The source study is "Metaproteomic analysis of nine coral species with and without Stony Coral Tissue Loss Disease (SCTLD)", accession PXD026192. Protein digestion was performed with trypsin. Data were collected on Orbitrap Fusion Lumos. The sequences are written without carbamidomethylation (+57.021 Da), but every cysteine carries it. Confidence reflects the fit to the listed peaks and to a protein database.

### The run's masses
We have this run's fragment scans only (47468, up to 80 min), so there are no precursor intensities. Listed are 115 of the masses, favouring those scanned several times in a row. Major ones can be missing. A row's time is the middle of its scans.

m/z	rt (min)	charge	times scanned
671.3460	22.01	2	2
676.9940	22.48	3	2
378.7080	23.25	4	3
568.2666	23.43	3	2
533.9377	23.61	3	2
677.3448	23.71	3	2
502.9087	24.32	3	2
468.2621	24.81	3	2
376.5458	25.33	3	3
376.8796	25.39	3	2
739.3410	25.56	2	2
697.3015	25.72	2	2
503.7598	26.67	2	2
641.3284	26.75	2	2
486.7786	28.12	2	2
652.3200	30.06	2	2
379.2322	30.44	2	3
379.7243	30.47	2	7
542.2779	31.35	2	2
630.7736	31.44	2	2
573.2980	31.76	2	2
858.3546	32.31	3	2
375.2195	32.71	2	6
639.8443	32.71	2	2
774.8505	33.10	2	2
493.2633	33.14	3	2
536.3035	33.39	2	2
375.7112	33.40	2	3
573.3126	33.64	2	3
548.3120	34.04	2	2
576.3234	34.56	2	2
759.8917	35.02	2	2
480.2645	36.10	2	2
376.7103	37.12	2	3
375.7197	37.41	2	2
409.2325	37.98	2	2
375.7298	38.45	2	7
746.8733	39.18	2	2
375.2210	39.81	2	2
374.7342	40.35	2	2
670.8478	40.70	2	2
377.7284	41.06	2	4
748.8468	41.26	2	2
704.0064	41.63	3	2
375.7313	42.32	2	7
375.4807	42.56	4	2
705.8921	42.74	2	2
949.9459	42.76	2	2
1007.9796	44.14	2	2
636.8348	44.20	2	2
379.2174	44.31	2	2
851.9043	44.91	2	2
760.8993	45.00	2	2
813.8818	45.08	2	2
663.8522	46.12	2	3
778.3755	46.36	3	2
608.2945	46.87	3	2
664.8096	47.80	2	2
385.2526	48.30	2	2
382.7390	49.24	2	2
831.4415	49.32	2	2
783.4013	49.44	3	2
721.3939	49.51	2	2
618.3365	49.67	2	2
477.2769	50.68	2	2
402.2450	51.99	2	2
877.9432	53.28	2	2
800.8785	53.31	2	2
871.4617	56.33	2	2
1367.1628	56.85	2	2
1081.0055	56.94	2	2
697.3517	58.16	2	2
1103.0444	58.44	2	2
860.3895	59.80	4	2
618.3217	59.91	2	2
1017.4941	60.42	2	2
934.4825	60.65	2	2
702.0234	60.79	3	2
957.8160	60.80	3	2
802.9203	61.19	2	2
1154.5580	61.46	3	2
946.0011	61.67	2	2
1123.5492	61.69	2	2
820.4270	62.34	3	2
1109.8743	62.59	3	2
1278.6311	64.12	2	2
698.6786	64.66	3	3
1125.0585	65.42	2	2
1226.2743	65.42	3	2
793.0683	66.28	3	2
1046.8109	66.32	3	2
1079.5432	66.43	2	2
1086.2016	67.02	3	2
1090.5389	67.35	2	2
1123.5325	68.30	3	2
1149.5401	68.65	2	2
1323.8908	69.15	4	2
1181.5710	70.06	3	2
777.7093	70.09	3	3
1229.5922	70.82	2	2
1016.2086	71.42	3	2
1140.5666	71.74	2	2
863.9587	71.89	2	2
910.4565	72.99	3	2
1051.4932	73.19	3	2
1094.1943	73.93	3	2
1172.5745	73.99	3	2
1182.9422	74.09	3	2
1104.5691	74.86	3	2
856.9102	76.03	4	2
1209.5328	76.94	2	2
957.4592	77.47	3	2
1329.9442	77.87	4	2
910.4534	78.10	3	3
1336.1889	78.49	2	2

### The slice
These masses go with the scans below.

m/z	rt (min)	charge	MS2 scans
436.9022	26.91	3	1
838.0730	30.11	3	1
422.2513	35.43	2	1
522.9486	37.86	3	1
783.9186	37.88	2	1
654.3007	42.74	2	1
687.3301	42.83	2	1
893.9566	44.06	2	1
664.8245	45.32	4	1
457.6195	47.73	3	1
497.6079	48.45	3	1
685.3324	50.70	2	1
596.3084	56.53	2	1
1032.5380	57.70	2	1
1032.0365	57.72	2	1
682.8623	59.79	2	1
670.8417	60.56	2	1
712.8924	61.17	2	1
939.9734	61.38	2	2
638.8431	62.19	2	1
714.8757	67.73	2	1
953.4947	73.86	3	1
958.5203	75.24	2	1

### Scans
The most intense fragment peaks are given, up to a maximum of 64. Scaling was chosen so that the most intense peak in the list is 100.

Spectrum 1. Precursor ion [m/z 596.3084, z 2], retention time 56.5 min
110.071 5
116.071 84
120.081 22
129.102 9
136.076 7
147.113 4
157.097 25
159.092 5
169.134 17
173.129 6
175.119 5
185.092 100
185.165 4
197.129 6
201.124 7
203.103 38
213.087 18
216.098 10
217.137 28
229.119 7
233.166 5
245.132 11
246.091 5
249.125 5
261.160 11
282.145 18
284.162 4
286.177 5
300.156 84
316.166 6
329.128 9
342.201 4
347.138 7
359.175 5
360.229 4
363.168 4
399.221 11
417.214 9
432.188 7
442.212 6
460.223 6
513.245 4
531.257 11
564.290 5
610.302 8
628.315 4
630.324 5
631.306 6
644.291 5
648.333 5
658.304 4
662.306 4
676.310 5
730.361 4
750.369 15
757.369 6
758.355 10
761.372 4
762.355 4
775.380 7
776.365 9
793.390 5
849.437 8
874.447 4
Possible identities:
- IMNTFSVVPSP, probability 99%
Fragment assignments:
110.071 5 none
116.071 84 y1
120.081 22 F immonium
129.102 9 none
136.076 7 none
147.113 4 none
157.097 25 none
159.092 5 none
169.134 17 int. VP-CO
173.129 6 none
175.119 5 none
185.092 100 y2-H2O
185.165 4 none
197.129 6 int. VP
201.124 7 none
203.103 38 y2
213.087 18 none
216.098 10 int. NT
217.137 28 a2
229.119 7 none
233.166 5 none
245.132 11 b2
246.091 5 int. MN
249.125 5 int. TF
261.160 11 none
282.145 18 y3-H2O
284.162 4 int. VPS
286.177 5 int. SVV
300.156 84 y3
316.166 6 none
329.128 9 int. MNT-H2O
342.201 4 none
347.138 7 int. MNT
359.175 5 b3
360.229 4 none
363.168 4 int. NTF
399.221 11 y4
417.214 9 none
432.188 7 none
442.212 6 b4-H2O
460.223 6 b4
513.245 4 none
531.257 11 none
564.290 5 none
610.302 8 none
628.315 4 none
630.324 5 none
631.306 6 none
644.291 5 none
648.333 5 none
658.304 4 none
662.306 4 none
676.310 5 b6-H2O
730.361 4 none
750.369 15 none
757.369 6 none
758.355 10 none
761.372 4 none
762.355 4 none
775.380 7 b7-H2O
776.365 9 b7-NH3
793.390 5 b7
849.437 8 none
874.447 4 b8-H2O

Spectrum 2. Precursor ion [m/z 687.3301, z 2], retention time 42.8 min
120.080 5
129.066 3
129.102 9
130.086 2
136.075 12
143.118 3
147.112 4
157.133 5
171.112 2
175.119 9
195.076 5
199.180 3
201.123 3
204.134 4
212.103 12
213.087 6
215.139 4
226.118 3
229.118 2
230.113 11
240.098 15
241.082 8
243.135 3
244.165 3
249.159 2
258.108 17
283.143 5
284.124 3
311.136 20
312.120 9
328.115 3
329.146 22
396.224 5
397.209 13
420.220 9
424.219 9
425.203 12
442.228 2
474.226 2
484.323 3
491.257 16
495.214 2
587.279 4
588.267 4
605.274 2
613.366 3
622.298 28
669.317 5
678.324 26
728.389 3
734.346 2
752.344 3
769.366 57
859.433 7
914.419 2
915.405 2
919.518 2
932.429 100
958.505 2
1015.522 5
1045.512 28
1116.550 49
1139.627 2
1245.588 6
Possible identities: unidentified

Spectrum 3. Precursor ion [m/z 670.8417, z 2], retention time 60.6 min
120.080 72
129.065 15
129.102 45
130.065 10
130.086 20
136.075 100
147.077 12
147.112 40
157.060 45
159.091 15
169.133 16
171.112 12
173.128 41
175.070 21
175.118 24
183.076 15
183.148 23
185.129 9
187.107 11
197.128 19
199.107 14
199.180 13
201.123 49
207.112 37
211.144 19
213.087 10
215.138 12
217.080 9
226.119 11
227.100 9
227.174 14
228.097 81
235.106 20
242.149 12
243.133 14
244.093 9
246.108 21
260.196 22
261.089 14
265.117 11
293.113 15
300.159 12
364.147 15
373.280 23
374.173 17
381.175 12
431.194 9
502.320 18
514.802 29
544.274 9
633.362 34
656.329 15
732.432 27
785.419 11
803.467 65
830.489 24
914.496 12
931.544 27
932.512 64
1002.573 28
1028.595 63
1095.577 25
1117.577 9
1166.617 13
Possible identities:
- SSAYEAVMELIK, probability 99%
Fragment assignments:
120.080 72 none
129.065 15 none
129.102 45 y1-H2O
130.065 10 none
130.086 20 y1-NH3
136.075 100 Y immonium
147.077 12 a2
147.112 40 y1
157.060 45 b2-H2O
159.091 15 none
169.133 16 none
171.112 12 int. AV
173.128 41 none
175.070 21 b2
175.118 24 none
183.076 15 none
183.148 23 none
185.129 9 none
187.107 11 none
197.128 19 none
199.107 14 none
199.180 13 int. LI-CO
201.123 49 none
207.112 37 int. AY-CO
211.144 19 none
213.087 10 none
215.138 12 int. EL-CO
217.080 9 none
226.119 11 none
227.100 9 none
227.174 14 int. LI
228.097 81 b3-H2O
235.106 20 int. AY
242.149 12 none
243.133 14 int. EL
244.093 9 none
246.108 21 b3
260.196 22 y2
261.089 14 int. ME
265.117 11 int. YE-CO
293.113 15 int. YE
300.159 12 none
364.147 15 int. AYE
373.280 23 y3
374.173 17 int. MEL
381.175 12 none
431.194 9 int. EAVM
502.320 18 y4
514.802 29 none
544.274 9 none
633.362 34 y5
656.329 15 none
732.432 27 y6
785.419 11 none
803.467 65 y7
830.489 24 none
914.496 12 y8-H2O
931.544 27 none
932.512 64 y8
1002.573 28 none
1028.595 63 none
1095.577 25 y9
1117.577 9 none
1166.617 13 y10

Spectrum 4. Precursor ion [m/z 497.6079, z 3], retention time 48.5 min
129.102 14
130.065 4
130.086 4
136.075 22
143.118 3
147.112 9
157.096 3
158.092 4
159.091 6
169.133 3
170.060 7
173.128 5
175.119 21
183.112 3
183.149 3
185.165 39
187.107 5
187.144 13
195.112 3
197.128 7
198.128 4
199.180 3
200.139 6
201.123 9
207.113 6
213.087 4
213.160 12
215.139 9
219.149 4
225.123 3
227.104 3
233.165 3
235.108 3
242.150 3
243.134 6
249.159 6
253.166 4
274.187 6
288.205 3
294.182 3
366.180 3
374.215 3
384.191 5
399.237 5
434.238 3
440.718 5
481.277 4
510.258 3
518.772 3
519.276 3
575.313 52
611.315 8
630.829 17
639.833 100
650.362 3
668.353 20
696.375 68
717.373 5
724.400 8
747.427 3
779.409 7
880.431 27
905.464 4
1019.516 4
Possible identities:
- VLELRPDFFQAR, probability 99%
Fragment assignments:
129.102 14 none
130.065 4 none
130.086 4 none
136.075 22 none
143.118 3 none
147.112 9 none
157.096 3 none
158.092 4 y1-NH3
159.091 6 none
169.133 3 none
170.060 7 none
173.128 5 none
175.119 21 y1
183.112 3 none
183.149 3 none
185.165 39 a2
187.107 5 none
187.144 13 none
195.112 3 none
197.128 7 none
198.128 4 none
199.180 3 none
200.139 6 none
201.123 9 none
207.113 6 none
213.087 4 int. PD
213.160 12 b2
215.139 9 int. LE-CO
219.149 4 none
225.123 3 int. LE-H2O
227.104 3 none
233.165 3 none
235.108 3 none
242.150 3 none
243.134 6 int. LE
249.159 6 none
253.166 4 none
274.187 6 none
288.205 3 none
294.182 3 none
366.180 3 none
374.215 3 y3
384.191 5 none
399.237 5 int. ELR
434.238 3 none
440.718 5 y7++
481.277 4 none
510.258 3 y8-NH3++
518.772 3 y8++
519.276 3 y8++ iso1
575.313 52 y9++
611.315 8 none
630.829 17 y10-H2O++
639.833 100 y10++
650.362 3 none
668.353 20 y5
696.375 68 y11++
717.373 5 none
724.400 8 none
747.427 3 none
779.409 7 none
880.431 27 y7
905.464 4 none
1019.516 4 y8-NH3

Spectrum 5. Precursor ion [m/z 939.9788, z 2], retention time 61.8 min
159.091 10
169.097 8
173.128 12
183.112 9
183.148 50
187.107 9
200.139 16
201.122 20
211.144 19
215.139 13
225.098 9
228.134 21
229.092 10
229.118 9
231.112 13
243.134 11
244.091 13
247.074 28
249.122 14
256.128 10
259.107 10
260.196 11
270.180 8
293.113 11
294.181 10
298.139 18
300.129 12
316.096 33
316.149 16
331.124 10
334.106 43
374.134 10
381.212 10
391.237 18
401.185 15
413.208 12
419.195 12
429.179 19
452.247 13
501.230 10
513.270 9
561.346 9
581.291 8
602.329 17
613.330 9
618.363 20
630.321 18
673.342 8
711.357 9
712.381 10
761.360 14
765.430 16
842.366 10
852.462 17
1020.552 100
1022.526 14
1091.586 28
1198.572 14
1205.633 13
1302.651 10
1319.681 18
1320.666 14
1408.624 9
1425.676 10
Possible identities:
- M[Oxidation]DALLNNAPASFGGIMLK, probability 99%
Fragment assignments:
159.091 10 none
169.097 8 none
173.128 12 none
183.112 9 none
183.148 50 none
187.107 9 none
200.139 16 none
201.122 20 none
211.144 19 none
215.139 13 none
225.098 9 none
228.134 21 int. GGI
229.092 10 none
229.118 9 none
231.112 13 none
243.134 11 none
244.091 13 none
247.074 28 none
249.122 14 none
256.128 10 int. PAS
259.107 10 none
260.196 11 y2
270.180 8 none
293.113 11 none
294.181 10 none
298.139 18 none
300.129 12 int. NNA
316.096 33 b3-H2O
316.149 16 none
331.124 10 none
334.106 43 b3
374.134 10 none
381.212 10 none
391.237 18 y3
401.185 15 none
413.208 12 none
419.195 12 none
429.179 19 b4-H2O
452.247 13 none
501.230 10 none
513.270 9 none
561.346 9 y5
581.291 8 none
602.329 17 none
613.330 9 none
618.363 20 y6
630.321 18 none
673.342 8 none
711.357 9 none
712.381 10 none
761.360 14 none
765.430 16 y7
842.366 10 b8-NH3
852.462 17 y8
1020.552 100 y10
1022.526 14 none
1091.586 28 y11
1198.572 14 none
1205.633 13 y12
1302.651 10 y13-NH3
1319.681 18 y13
1320.666 14 none
1408.624 9 none
1425.676 10 none

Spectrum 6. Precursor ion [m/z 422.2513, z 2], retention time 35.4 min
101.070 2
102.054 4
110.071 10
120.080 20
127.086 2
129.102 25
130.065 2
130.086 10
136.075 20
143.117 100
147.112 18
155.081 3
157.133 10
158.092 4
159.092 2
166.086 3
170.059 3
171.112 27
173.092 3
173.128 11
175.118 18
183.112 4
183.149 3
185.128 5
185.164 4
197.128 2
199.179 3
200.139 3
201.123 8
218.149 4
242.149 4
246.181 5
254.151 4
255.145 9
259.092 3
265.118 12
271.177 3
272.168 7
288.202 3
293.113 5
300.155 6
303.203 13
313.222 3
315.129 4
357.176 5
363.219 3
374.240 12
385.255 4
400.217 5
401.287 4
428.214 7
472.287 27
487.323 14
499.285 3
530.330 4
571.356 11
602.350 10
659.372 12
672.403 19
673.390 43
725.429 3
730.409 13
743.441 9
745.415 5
Possible identities:
- GIADIAGVK, probability 98%
Fragment assignments:
101.070 2 none
102.054 4 none
110.071 10 none
120.080 20 none
127.086 2 none
129.102 25 y1-H2O
130.065 2 none
130.086 10 y1-NH3
136.075 20 none
143.117 100 a2
147.112 18 y1
155.081 3 none
157.133 10 int. IA-CO
158.092 4 none
159.092 2 none
166.086 3 none
170.059 3 none
171.112 27 b2
173.092 3 none
173.128 11 none
175.118 18 none
183.112 4 none
183.149 3 none
185.128 5 int. IA
185.164 4 none
197.128 2 none
199.179 3 none
200.139 3 none
201.123 8 none
218.149 4 none
242.149 4 b3
246.181 5 y2
254.151 4 none
255.145 9 none
259.092 3 none
265.118 12 none
271.177 3 none
272.168 7 none
288.202 3 none
293.113 5 none
300.155 6 int. IAD
303.203 13 y3
313.222 3 none
315.129 4 none
357.176 5 b4
363.219 3 none
374.240 12 y4
385.255 4 none
400.217 5 none
401.287 4 none
428.214 7 none
472.287 27 none
487.323 14 y5
499.285 3 none
530.330 4 none
571.356 11 none
602.350 10 y6
659.372 12 none
672.403 19 none
673.390 43 y7
725.429 3 none
730.409 13 none
743.441 9 none
745.415 5 none

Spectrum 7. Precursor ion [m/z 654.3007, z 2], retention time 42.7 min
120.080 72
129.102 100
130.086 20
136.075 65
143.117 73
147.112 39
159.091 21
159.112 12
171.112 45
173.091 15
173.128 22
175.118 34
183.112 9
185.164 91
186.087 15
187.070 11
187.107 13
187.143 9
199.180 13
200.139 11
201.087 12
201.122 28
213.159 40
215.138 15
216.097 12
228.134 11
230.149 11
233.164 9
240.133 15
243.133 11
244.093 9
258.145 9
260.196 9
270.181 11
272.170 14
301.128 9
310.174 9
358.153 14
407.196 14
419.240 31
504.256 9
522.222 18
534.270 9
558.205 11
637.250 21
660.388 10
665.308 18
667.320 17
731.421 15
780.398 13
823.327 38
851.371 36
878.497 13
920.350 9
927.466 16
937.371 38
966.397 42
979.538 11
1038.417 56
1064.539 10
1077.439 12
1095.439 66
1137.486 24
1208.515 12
Possible identities:
- VLEDGEMDFPR, probability 99%
Fragment assignments:
120.080 72 F immonium
129.102 100 none
130.086 20 none
136.075 65 none
143.117 73 none
147.112 39 none
159.091 21 none
159.112 12 none
171.112 45 none
173.091 15 none
173.128 22 none
175.118 34 y1
183.112 9 none
185.164 91 a2
186.087 15 none
187.070 11 none
187.107 13 none
187.143 9 none
199.180 13 none
200.139 11 none
201.087 12 none
201.122 28 none
213.159 40 b2
215.138 15 none
216.097 12 none
228.134 11 none
230.149 11 none
233.164 9 none
240.133 15 none
243.133 11 none
244.093 9 none
258.145 9 none
260.196 9 none
270.181 11 none
272.170 14 y2
301.128 9 none
310.174 9 none
358.153 14 none
407.196 14 none
419.240 31 y3
504.256 9 none
522.222 18 none
534.270 9 y4
558.205 11 none
637.250 21 none
660.388 10 none
665.308 18 y5
667.320 17 none
731.421 15 none
780.398 13 none
823.327 38 none
851.371 36 y7
878.497 13 none
920.350 9 none
927.466 16 none
937.371 38 none
966.397 42 y8
979.538 11 none
1038.417 56 none
1064.539 10 none
1077.439 12 y9-H2O
1095.439 66 y9
1137.486 24 none
1208.515 12 y10

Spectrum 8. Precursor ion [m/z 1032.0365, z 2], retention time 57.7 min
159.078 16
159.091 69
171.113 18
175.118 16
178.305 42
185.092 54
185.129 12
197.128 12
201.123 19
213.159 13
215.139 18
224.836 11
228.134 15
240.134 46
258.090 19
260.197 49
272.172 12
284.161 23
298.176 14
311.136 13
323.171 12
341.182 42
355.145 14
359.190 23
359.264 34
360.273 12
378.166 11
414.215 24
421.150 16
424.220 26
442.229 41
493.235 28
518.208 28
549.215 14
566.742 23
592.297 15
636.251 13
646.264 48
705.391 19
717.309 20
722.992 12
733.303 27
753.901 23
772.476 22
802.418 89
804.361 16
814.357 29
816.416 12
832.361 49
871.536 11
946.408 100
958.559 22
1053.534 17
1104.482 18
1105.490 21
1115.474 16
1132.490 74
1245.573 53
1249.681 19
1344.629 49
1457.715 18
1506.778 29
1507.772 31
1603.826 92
Possible identities:
- GSLTTPPCYQSVNWIVLK, probability 99%
Fragment assignments:
159.078 16 none
159.091 69 W immonium
171.113 18 none
175.118 16 none
178.305 42 none
185.092 54 none
185.129 12 none
197.128 12 none
201.123 19 none
213.159 13 none
215.139 18 none
224.836 11 none
228.134 15 none
240.134 46 b3-H2O
258.090 19 none
260.197 49 y2
272.172 12 none
284.161 23 none
298.176 14 none
311.136 13 none
323.171 12 none
341.182 42 b4-H2O
355.145 14 int. PPC
359.190 23 b4
359.264 34 y3
360.273 12 none
378.166 11 none
414.215 24 int. NWI
421.150 16 int. PCY
424.220 26 none
442.229 41 b5-H2O
493.235 28 none
518.208 28 int. PPCY
549.215 14 int. PCYQ
566.742 23 none
592.297 15 none
636.251 13 none
646.264 48 int. PPCYQ
705.391 19 none
717.309 20 none
722.992 12 none
733.303 27 none
753.901 23 y12++
772.476 22 y6
802.418 89 y13++
804.361 16 none
814.357 29 none
816.416 12 none
832.361 49 none
871.536 11 y7
946.408 100 none
958.559 22 y8
1053.534 17 none
1104.482 18 none
1105.490 21 b10
1115.474 16 none
1132.490 74 none
1245.573 53 none
1249.681 19 y10
1344.629 49 none
1457.715 18 none
1506.778 29 y12
1507.772 31 y12 iso1
1603.826 92 y13

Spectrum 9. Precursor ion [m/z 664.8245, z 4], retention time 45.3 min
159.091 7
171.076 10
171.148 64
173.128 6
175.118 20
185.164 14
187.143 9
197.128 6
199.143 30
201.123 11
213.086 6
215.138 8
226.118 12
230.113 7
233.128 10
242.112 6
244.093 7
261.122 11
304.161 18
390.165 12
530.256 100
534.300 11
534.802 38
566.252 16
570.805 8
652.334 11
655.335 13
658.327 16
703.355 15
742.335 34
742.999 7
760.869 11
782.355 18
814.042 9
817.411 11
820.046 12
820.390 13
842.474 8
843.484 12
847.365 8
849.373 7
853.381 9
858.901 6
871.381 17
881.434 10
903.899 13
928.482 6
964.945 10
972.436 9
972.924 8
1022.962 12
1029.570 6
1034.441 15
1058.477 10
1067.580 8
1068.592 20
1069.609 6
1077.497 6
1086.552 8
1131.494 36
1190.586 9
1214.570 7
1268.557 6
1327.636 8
Possible identities:
- VVLTQATHLYFDHPYEPDPEER, probability 99%
Fragment assignments:
159.091 7 none
171.076 10 none
171.148 64 a2
173.128 6 none
175.118 20 y1
185.164 14 none
187.143 9 int. LT-CO
197.128 6 int. LT-H2O
199.143 30 b2
201.123 11 none
213.086 6 int. PD
215.138 8 int. LT
226.118 12 none
230.113 7 int. TQ
233.128 10 int. PY-CO
242.112 6 none
244.093 7 none
261.122 11 int. PY
304.161 18 y2
390.165 12 int. PYE
530.256 100 y4
534.300 11 none
534.802 38 none
566.252 16 y9++
570.805 8 none
652.334 11 none
655.335 13 none
658.327 16 none
703.355 15 none
742.335 34 y6
742.999 7 none
760.869 11 none
782.355 18 y19+++
814.042 9 none
817.411 11 none
820.046 12 y20+++
820.390 13 none
842.474 8 none
843.484 12 none
847.365 8 y13++
849.373 7 none
853.381 9 y7-H2O
858.901 6 none
871.381 17 y7
881.434 10 none
903.899 13 y14++
928.482 6 none
964.945 10 none
972.436 9 y15++
972.924 8 none
1022.962 12 y16++
1029.570 6 none
1034.441 15 y8
1058.477 10 y17++
1067.580 8 none
1068.592 20 none
1069.609 6 none
1077.497 6 none
1086.552 8 none
1131.494 36 y9
1190.586 9 none
1214.570 7 none
1268.557 6 y10
1327.636 8 none

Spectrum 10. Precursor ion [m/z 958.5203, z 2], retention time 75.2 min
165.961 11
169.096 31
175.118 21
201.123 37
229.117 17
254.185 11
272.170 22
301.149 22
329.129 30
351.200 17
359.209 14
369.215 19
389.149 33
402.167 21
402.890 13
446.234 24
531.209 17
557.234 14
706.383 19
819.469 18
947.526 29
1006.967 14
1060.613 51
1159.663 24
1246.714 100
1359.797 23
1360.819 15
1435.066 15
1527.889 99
Possible identities:
- DLCPAISVLQLFLSSPR, probability 99%
Fragment assignments:
165.961 11 none
169.096 31 int. PA
175.118 21 y1
201.123 37 a2
229.117 17 b2
254.185 11 none
272.170 22 y2
301.149 22 none
329.129 30 int. CPA
351.200 17 none
359.209 14 none
369.215 19 int. PAIS
389.149 33 b3
402.167 21 none
402.890 13 none
446.234 24 y4
531.209 17 none
557.234 14 b5
706.383 19 y6
819.469 18 y7
947.526 29 y8
1006.967 14 none
1060.613 51 y9
1159.663 24 none
1246.714 100 y11
1359.797 23 y12
1360.819 15 none
1435.066 15 none
1527.889 99 y14

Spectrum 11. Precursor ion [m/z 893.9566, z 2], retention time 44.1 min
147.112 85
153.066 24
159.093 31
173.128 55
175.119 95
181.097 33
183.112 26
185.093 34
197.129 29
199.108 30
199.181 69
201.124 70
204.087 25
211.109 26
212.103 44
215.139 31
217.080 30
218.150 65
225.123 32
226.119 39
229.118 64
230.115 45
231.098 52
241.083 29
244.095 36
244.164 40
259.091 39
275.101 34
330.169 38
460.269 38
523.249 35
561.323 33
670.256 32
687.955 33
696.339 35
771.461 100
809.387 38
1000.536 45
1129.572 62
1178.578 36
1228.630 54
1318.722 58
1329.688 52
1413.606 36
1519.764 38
Possible identities: no confident match

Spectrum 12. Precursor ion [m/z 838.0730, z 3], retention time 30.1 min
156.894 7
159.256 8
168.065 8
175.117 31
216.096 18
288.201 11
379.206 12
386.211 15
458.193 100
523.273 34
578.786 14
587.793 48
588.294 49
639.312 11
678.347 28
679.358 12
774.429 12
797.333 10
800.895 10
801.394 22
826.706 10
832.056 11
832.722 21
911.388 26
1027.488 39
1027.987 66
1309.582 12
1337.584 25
Possible identities:
- GRDEPNQNPTLDEPNRPATSFR with an M+1 precursor, probability 90%
Fragment assignments:
156.894 7 none
159.256 8 none
168.065 8 none
175.117 31 y1
216.096 18 none
288.201 11 none
379.206 12 none
386.211 15 none
458.193 100 b4
523.273 34 y9++
578.786 14 y10-H2O++
587.793 48 y10++
588.294 49 y10++ iso1
639.312 11 none
678.347 28 y6
679.358 12 none
774.429 12 none
797.333 10 b7
800.895 10 y14++
801.394 22 y14++ iso1
826.706 10 none
832.056 11 p-NH3+++
832.722 21 none
911.388 26 b8
1027.488 39 y18++
1027.987 66 y18++ iso1
1309.582 12 none
1337.584 25 b12

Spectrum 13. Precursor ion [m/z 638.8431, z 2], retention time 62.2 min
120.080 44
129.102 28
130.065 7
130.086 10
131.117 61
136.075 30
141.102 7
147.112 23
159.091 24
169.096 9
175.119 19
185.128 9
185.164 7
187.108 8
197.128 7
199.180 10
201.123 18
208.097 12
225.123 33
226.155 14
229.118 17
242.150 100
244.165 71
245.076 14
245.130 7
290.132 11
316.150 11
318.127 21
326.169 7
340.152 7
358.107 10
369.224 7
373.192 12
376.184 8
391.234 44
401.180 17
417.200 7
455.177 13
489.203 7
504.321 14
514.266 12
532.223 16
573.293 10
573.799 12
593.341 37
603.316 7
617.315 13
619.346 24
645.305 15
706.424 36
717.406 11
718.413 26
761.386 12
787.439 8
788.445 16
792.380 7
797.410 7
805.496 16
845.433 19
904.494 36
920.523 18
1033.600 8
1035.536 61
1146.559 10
Possible identities:
- LQMWVDIFPK, probability 99%
Fragment assignments:
120.080 44 F immonium
129.102 28 y1-H2O
130.065 7 none
130.086 10 y1-NH3
131.117 61 none
136.075 30 none
141.102 7 none
147.112 23 y1
159.091 24 W immonium
169.096 9 none
175.119 19 none
185.128 9 none
185.164 7 none
187.108 8 none
197.128 7 none
199.180 10 none
201.123 18 int. DI-CO
208.097 12 none
225.123 33 b2-NH3
226.155 14 y2-H2O
229.118 17 int. DI
242.150 100 b2
244.165 71 y2
245.076 14 none
245.130 7 int. FP
290.132 11 int. MW-CO
316.150 11 none
318.127 21 int. MW
326.169 7 none
340.152 7 none
358.107 10 none
369.224 7 none
373.192 12 b3
376.184 8 int. DIF
391.234 44 y3
401.180 17 int. WVD
417.200 7 none
455.177 13 none
489.203 7 none
504.321 14 y4
514.266 12 int. WVDI
532.223 16 int. MWVD
573.293 10 y9-H2O++
573.799 12 y9-H2O++ iso1
593.341 37 none
603.316 7 none
617.315 13 none
619.346 24 y5
645.305 15 none
706.424 36 none
717.406 11 none
718.413 26 y6
761.386 12 none
787.439 8 none
788.445 16 none
792.380 7 none
797.410 7 none
805.496 16 none
845.433 19 none
904.494 36 y7
920.523 18 none
1033.600 8 none
1035.536 61 y8
1146.559 10 y9-NH3
Looks chimeric with: EDLDVLGLTFR (2+, m/z 639.34): 175.119 (y1) | 245.076 (b2) | 593.341 (y5) | 706.424 (y6) | 805.496 (y7) | 920.523 (y8) | 1033.600 (y9)

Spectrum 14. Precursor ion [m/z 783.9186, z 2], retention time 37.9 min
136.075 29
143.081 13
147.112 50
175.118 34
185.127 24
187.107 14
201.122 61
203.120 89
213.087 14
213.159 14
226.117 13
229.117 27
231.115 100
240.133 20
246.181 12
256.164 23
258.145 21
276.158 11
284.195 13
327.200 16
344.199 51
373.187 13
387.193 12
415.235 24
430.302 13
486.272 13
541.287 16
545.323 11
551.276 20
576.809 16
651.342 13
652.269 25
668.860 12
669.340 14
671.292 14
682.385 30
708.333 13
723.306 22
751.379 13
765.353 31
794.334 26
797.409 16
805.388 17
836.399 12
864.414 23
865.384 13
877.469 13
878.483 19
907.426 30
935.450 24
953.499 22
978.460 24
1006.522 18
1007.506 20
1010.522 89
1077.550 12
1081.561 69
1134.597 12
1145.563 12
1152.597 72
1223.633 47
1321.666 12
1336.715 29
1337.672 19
Possible identities:
- MVLAAAGGVDHDALVK, probability 99%
Fragment assignments:
136.075 29 none
143.081 13 int. AA
147.112 50 y1
175.118 34 none
185.127 24 int. LA
187.107 14 none
201.122 61 none
203.120 89 a2
213.087 14 none
213.159 14 int. VL
226.117 13 none
229.117 27 none
231.115 100 b2
240.133 20 none
246.181 12 y2
256.164 23 int. LAA
258.145 21 none
276.158 11 none
284.195 13 int. VLA
327.200 16 int. LAAA
344.199 51 b3
373.187 13 none
387.193 12 none
415.235 24 b4
430.302 13 y4
486.272 13 b5
541.287 16 y11++
545.323 11 y5
551.276 20 none
576.809 16 y12++
651.342 13 none
652.269 25 none
668.860 12 y14++
669.340 14 none
671.292 14 none
682.385 30 y6
708.333 13 none
723.306 22 none
751.379 13 none
765.353 31 none
794.334 26 none
797.409 16 y7
805.388 17 none
836.399 12 none
864.414 23 none
865.384 13 none
877.469 13 none
878.483 19 none
907.426 30 none
935.450 24 none
953.499 22 y9
978.460 24 none
1006.522 18 none
1007.506 20 none
1010.522 89 y10
1077.550 12 none
1081.561 69 y11
1134.597 12 y12-H2O
1145.563 12 none
1152.597 72 y12
1223.633 47 y13
1321.666 12 b14
1336.715 29 y14
1337.672 19 none

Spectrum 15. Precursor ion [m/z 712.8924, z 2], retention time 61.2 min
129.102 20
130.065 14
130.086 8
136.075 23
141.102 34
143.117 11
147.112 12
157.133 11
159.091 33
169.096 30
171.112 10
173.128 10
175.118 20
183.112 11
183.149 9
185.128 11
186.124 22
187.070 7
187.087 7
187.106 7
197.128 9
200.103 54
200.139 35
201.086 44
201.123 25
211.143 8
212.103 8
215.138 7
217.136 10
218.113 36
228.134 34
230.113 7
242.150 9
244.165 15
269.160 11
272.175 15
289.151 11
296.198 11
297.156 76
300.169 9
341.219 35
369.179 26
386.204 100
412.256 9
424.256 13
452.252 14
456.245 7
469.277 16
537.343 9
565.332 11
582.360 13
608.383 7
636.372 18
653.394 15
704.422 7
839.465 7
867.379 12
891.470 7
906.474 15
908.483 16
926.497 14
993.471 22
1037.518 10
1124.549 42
Possible identities:
- NLLAGLAGESLPAQA, probability 99%
Fragment assignments:
129.102 20 none
130.065 14 none
130.086 8 none
136.075 23 none
141.102 34 none
143.117 11 none
147.112 12 none
157.133 11 none
159.091 33 none
169.096 30 none
171.112 10 none
173.128 10 none
175.118 20 none
183.112 11 none
183.149 9 none
185.128 11 none
186.124 22 none
187.070 7 none
187.087 7 none
187.106 7 none
197.128 9 none
200.103 54 y2-H2O
200.139 35 a2
201.086 44 y2-NH3
201.123 25 none
211.143 8 none
212.103 8 none
215.138 7 none
217.136 10 none
218.113 36 y2
228.134 34 b2
230.113 7 none
242.150 9 int. LAG
244.165 15 none
269.160 11 none
272.175 15 none
289.151 11 y3
296.198 11 none
297.156 76 int. PAQ
300.169 9 none
341.219 35 b3
369.179 26 y4-NH3
386.204 100 y4
412.256 9 b4
424.256 13 none
452.252 14 b5-NH3
456.245 7 none
469.277 16 b5
537.343 9 none
565.332 11 b6-NH3
582.360 13 b6
608.383 7 none
636.372 18 b7-NH3
653.394 15 b7
704.422 7 none
839.465 7 b9
867.379 12 none
891.470 7 none
906.474 15 none
908.483 16 b10-H2O
926.497 14 b10
993.471 22 none
1037.518 10 none
1124.549 42 none

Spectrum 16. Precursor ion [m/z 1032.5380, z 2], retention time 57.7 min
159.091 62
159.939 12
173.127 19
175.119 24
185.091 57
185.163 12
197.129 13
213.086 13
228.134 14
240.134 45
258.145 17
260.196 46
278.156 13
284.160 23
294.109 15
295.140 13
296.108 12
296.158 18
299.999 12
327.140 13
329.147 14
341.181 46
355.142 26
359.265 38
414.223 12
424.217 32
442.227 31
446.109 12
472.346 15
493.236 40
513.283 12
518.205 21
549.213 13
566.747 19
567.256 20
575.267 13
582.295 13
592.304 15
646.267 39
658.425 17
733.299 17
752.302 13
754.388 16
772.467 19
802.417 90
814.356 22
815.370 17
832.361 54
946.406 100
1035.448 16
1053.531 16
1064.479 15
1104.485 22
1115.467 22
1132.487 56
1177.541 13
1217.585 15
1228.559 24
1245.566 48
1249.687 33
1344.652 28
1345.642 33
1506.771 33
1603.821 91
Possible identities:
- GSLTTPPCYQSVNWIVLK with an M+1 precursor, probability 99%
Fragment assignments:
159.091 62 W immonium
159.939 12 none
173.127 19 none
175.119 24 none
185.091 57 none
185.163 12 none
197.129 13 none
213.086 13 none
228.134 14 none
240.134 45 b3-H2O
258.145 17 b3
260.196 46 y2
278.156 13 none
284.160 23 none
294.109 15 none
295.140 13 none
296.108 12 none
296.158 18 int. TPP
299.999 12 none
327.140 13 none
329.147 14 none
341.181 46 b4-H2O
355.142 26 int. PPC
359.265 38 y3
414.223 12 none
424.217 32 none
442.227 31 b5-H2O
446.109 12 none
472.346 15 y4
493.236 40 none
513.283 12 int. VNWI
518.205 21 int. PPCY
549.213 13 int. PCYQ
566.747 19 none
567.256 20 none
575.267 13 none
582.295 13 none
592.304 15 none
646.267 39 int. PPCYQ
658.425 17 y5
733.299 17 int. PPCYQS
752.302 13 none
754.388 16 none
772.467 19 y6
802.417 90 y13++
814.356 22 none
815.370 17 none
832.361 54 none
946.406 100 none
1035.448 16 none
1053.531 16 none
1064.479 15 none
1104.485 22 none
1115.467 22 none
1132.487 56 none
1177.541 13 none
1217.585 15 none
1228.559 24 none
1245.566 48 none
1249.687 33 y10
1344.652 28 none
1345.642 33 none
1506.771 33 y12
1603.821 91 y13

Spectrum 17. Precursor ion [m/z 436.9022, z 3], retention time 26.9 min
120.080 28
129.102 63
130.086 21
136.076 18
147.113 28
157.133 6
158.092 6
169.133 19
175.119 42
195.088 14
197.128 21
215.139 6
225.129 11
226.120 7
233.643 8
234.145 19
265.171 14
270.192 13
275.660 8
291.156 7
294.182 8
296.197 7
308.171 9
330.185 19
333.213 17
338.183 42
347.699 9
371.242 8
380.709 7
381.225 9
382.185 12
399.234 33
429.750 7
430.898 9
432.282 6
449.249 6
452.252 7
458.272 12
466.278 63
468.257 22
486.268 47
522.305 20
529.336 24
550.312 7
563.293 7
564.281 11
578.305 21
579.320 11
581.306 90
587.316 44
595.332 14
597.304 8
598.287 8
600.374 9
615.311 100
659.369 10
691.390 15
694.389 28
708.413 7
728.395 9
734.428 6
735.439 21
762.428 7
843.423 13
Possible identities:
- RLESELDKYR, probability 99%
Fragment assignments:
120.080 28 none
129.102 63 none
130.086 21 none
136.076 18 Y immonium
147.113 28 none
157.133 6 none
158.092 6 y1-NH3
169.133 19 none
175.119 42 y1
195.088 14 none
197.128 21 none
215.139 6 none
225.129 11 y3-NH3++
226.120 7 none
233.643 8 y3++
234.145 19 none
265.171 14 none
270.192 13 b2
275.660 8 none
291.156 7 y4++
294.182 8 none
296.197 7 none
308.171 9 none
330.185 19 none
333.213 17 none
338.183 42 y2
347.699 9 y5++
371.242 8 a3
380.709 7 none
381.225 9 b3-H2O
382.185 12 none
399.234 33 b3
429.750 7 none
430.898 9 p-H2O+++
432.282 6 none
449.249 6 y3-NH3
452.252 7 none
458.272 12 a4
466.278 63 y3
468.257 22 b4-H2O
486.268 47 b4
522.305 20 none
529.336 24 none
550.312 7 none
563.293 7 y4-H2O
564.281 11 y4-NH3
578.305 21 none
579.320 11 none
581.306 90 y4
587.316 44 a5
595.332 14 none
597.304 8 b5-H2O
598.287 8 b5-NH3
600.374 9 none
615.311 100 b5
659.369 10 none
691.390 15 none
694.389 28 y5
708.413 7 none
728.395 9 b6
734.428 6 none
735.439 21 none
762.428 7 none
843.423 13 b7

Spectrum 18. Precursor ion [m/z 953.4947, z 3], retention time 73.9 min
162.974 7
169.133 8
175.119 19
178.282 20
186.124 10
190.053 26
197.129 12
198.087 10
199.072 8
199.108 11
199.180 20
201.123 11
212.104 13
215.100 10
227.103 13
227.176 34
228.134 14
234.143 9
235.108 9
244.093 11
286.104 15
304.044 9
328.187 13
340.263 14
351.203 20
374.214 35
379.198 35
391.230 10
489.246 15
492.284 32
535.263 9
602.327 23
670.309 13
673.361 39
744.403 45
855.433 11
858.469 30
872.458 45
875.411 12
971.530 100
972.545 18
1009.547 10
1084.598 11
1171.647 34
Possible identities:
- ILLLDEATSALDSESESIVQAALDQAR, probability 90%
Fragment assignments:
162.974 7 none
169.133 8 none
175.119 19 y1
178.282 20 none
186.124 10 none
190.053 26 none
197.129 12 none
198.087 10 none
199.072 8 none
199.108 11 none
199.180 20 a2
201.123 11 int. SI
212.104 13 none
215.100 10 none
227.103 13 none
227.176 34 b2
228.134 14 int. VQ
234.143 9 none
235.108 9 none
244.093 11 int. DQ
286.104 15 none
304.044 9 none
328.187 13 none
340.263 14 b3
351.203 20 none
374.214 35 y3
379.198 35 none
391.230 10 none
489.246 15 y4
492.284 32 none
535.263 9 none
602.327 23 y5
670.309 13 none
673.361 39 y6
744.403 45 y7
855.433 11 y8-NH3
858.469 30 none
872.458 45 y8
875.411 12 none
971.530 100 y9
972.545 18 none
1009.547 10 b10-H2O
1084.598 11 y10
1171.647 34 y11

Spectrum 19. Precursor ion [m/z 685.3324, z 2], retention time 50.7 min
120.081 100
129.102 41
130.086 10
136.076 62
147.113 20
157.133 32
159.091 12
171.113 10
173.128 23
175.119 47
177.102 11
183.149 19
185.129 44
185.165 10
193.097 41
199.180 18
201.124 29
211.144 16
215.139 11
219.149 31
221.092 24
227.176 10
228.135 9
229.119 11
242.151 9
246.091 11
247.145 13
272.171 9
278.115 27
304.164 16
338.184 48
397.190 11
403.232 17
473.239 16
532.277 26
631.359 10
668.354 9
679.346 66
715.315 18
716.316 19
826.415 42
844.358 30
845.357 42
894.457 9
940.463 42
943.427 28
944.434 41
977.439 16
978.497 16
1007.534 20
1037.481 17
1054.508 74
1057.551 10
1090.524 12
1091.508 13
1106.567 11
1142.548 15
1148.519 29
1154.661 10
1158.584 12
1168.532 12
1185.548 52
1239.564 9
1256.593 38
Possible identities:
- IAMNNFFEVER, probability 99%
Fragment assignments:
120.081 100 F immonium
129.102 41 none
130.086 10 none
136.076 62 none
147.113 20 none
157.133 32 a2
159.091 12 none
171.113 10 none
173.128 23 none
175.119 47 y1
177.102 11 none
183.149 19 none
185.129 44 b2
185.165 10 none
193.097 41 none
199.180 18 none
201.124 29 int. EV-CO
211.144 16 none
215.139 11 none
219.149 31 none
221.092 24 none
227.176 10 none
228.135 9 none
229.119 11 int. EV
242.151 9 none
246.091 11 int. MN
247.145 13 none
272.171 9 none
278.115 27 none
304.164 16 y2
338.184 48 none
397.190 11 none
403.232 17 y3
473.239 16 none
532.277 26 y4
631.359 10 none
668.354 9 none
679.346 66 y5
715.315 18 none
716.316 19 none
826.415 42 y6
844.358 30 none
845.357 42 none
894.457 9 none
940.463 42 y7
943.427 28 none
944.434 41 none
977.439 16 none
978.497 16 none
1007.534 20 none
1037.481 17 y8-NH3
1054.508 74 y8
1057.551 10 none
1090.524 12 none
1091.508 13 none
1106.567 11 none
1142.548 15 none
1148.519 29 none
1154.661 10 none
1158.584 12 none
1168.532 12 y9-NH3
1185.548 52 y9
1239.564 9 y10-NH3
1256.593 38 y10

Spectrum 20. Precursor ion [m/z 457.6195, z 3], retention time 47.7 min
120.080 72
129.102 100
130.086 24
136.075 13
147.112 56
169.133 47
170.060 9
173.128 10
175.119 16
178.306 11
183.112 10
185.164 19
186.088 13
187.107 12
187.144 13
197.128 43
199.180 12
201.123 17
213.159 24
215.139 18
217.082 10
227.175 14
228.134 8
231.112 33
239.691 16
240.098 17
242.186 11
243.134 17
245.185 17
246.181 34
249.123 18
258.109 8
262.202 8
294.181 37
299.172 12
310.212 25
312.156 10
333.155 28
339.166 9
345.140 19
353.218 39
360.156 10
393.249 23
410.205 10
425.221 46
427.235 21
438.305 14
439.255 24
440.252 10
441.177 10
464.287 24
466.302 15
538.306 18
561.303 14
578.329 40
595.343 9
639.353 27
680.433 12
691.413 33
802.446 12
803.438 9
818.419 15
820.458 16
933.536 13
Possible identities:
- LKPVLELNAFVK, probability 99%
Fragment assignments:
120.080 72 F immonium
129.102 100 y1-H2O
130.086 24 y1-NH3
136.075 13 none
147.112 56 y1
169.133 47 none
170.060 9 none
173.128 10 none
175.119 16 none
178.306 11 none
183.112 10 none
185.164 19 none
186.088 13 none
187.107 12 none
187.144 13 none
197.128 43 y3++
199.180 12 none
201.123 17 none
213.159 24 none
215.139 18 none
217.082 10 none
227.175 14 none
228.134 8 none
231.112 33 none
239.691 16 none
240.098 17 none
242.186 11 b2
243.134 17 none
245.185 17 none
246.181 34 y2
249.123 18 none
258.109 8 none
262.202 8 none
294.181 37 none
299.172 12 int. LNA
310.212 25 int. PVL
312.156 10 none
333.155 28 int. NAF
339.166 9 none
345.140 19 none
353.218 39 none
360.156 10 none
393.249 23 y3
410.205 10 none
425.221 46 none
427.235 21 none
438.305 14 b4
439.255 24 int. PVLE
440.252 10 none
441.177 10 none
464.287 24 y4
466.302 15 none
538.306 18 none
561.303 14 y5-NH3
578.329 40 y5
595.343 9 none
639.353 27 none
680.433 12 b6
691.413 33 y6
802.446 12 y7-H2O
803.438 9 none
818.419 15 none
820.458 16 y7
933.536 13 y8

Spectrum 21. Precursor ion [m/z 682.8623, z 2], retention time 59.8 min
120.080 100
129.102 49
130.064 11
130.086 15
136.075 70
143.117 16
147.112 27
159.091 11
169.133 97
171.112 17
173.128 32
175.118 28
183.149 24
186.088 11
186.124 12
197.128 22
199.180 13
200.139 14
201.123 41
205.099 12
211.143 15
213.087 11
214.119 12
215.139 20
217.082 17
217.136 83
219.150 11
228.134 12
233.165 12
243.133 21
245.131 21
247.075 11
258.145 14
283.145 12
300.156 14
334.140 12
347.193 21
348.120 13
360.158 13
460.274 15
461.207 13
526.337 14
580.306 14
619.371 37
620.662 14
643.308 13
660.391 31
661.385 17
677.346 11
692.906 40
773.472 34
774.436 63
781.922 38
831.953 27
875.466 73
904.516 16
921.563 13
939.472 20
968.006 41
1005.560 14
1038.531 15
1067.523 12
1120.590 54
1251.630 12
Possible identities:
- LMDTMISLLAEK, probability 99%
Fragment assignments:
120.080 100 none
129.102 49 y1-H2O
130.064 11 none
130.086 15 y1-NH3
136.075 70 none
143.117 16 none
147.112 27 y1
159.091 11 none
169.133 97 none
171.112 17 none
173.128 32 none
175.118 28 none
183.149 24 none
186.088 11 none
186.124 12 none
197.128 22 none
199.180 13 none
200.139 14 none
201.123 41 none
205.099 12 none
211.143 15 none
213.087 11 none
214.119 12 none
215.139 20 none
217.082 17 none
217.136 83 a2
219.150 11 none
228.134 12 none
233.165 12 none
243.133 21 none
245.131 21 b2
247.075 11 none
258.145 14 y2-H2O
283.145 12 none
300.156 14 none
334.140 12 none
347.193 21 y3
348.120 13 int. MDT
360.158 13 b3
460.274 15 y4
461.207 13 b4
526.337 14 none
580.306 14 none
619.371 37 none
620.662 14 none
643.308 13 none
660.391 31 y6
661.385 17 none
677.346 11 none
692.906 40 none
773.472 34 y7
774.436 63 none
781.922 38 none
831.953 27 none
875.466 73 none
904.516 16 y8
921.563 13 none
939.472 20 none
968.006 41 none
1005.560 14 y9
1038.531 15 none
1067.523 12 none
1120.590 54 y10
1251.630 12 y11

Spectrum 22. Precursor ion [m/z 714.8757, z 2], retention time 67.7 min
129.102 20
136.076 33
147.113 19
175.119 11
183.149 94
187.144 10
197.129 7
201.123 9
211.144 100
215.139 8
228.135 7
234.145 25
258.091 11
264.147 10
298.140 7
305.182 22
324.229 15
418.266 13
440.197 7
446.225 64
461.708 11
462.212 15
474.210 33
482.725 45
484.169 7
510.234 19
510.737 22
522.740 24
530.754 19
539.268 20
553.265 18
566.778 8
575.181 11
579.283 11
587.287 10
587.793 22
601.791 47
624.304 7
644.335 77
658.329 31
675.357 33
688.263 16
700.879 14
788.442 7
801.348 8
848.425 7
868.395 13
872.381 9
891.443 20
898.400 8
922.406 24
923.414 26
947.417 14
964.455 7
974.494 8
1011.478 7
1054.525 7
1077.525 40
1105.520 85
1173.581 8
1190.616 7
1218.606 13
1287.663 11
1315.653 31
Possible identities: not identified

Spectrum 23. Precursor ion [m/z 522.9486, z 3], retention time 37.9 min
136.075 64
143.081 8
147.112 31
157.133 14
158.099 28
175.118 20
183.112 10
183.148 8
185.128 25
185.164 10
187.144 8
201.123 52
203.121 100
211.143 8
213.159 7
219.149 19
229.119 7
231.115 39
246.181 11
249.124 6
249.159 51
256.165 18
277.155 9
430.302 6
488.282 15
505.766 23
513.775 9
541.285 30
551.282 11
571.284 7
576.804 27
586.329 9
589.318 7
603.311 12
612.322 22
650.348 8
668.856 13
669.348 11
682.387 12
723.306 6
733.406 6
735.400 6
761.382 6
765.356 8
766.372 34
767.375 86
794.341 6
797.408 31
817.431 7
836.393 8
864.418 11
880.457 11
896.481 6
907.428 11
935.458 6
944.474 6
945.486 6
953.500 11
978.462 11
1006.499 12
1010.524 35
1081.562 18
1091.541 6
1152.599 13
Same neutral mass as scan 14, at another charge and at about the same time. The peaks in common include scan 14's y6, y7, y9, y10, y11, y11++, y12 and y12++.
Possible identities:
- MVLAAAGGVDHDALVK, probability 99%
Fragment assignments:
136.075 64 none
143.081 8 none
147.112 31 y1
157.133 14 none
158.099 28 none
175.118 20 none
183.112 10 none
183.148 8 none
185.128 25 none
185.164 10 none
187.144 8 none
201.123 52 none
203.121 100 a2
211.143 8 none
213.159 7 none
219.149 19 none
229.119 7 none
231.115 39 b2
246.181 11 y2
249.124 6 none
249.159 51 none
256.165 18 int. LAA
277.155 9 none
430.302 6 y4
488.282 15 none
505.766 23 y10++
513.775 9 none
541.285 30 y11++
551.282 11 none
571.284 7 none
576.804 27 y12++
586.329 9 none
589.318 7 none
603.311 12 y13-H2O++
612.322 22 y13++
650.348 8 none
668.856 13 none
669.348 11 none
682.387 12 y6
723.306 6 none
733.406 6 none
735.400 6 none
761.382 6 none
765.356 8 none
766.372 34 none
767.375 86 none
794.341 6 none
797.408 31 y7
817.431 7 none
836.393 8 none
864.418 11 none
880.457 11 none
896.481 6 y8
907.428 11 none
935.458 6 none
944.474 6 none
945.486 6 none
953.500 11 y9
978.462 11 none
1006.499 12 none
1010.524 35 y10
1081.562 18 y11
1091.541 6 none
1152.599 13 y12

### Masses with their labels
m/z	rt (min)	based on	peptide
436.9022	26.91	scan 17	RLESELDKYR
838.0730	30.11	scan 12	GRDEPNQNPTLDEPNRPATSFR with an M+1 precursor
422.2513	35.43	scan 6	GIADIAGVK
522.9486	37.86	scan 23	MVLAAAGGVDHDALVK
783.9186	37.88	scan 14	MVLAAAGGVDHDALVK
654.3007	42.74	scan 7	VLEDGEMDFPR
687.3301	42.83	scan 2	unlabelled
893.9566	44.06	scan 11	unlabelled
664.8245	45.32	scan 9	VVLTQATHLYFDHPYEPDPEER
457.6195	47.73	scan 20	LKPVLELNAFVK
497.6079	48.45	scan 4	VLELRPDFFQAR
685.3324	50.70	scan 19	IAMNNFFEVER
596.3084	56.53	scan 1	IMNTFSVVPSP
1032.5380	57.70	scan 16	GSLTTPPCYQSVNWIVLK with an M+1 precursor
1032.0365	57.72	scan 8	GSLTTPPCYQSVNWIVLK
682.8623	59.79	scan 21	LMDTMISLLAEK
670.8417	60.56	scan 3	SSAYEAVMELIK
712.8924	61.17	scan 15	NLLAGLAGESLPAQA
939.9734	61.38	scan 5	M[Oxidation]DALLNNAPASFGGIMLK
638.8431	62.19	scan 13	LQMWVDIFPK
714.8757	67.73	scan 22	unlabelled
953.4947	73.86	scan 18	ILLLDEATSALDSESESIVQAALDQAR
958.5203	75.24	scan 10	DLCPAISVLQLFLSSPR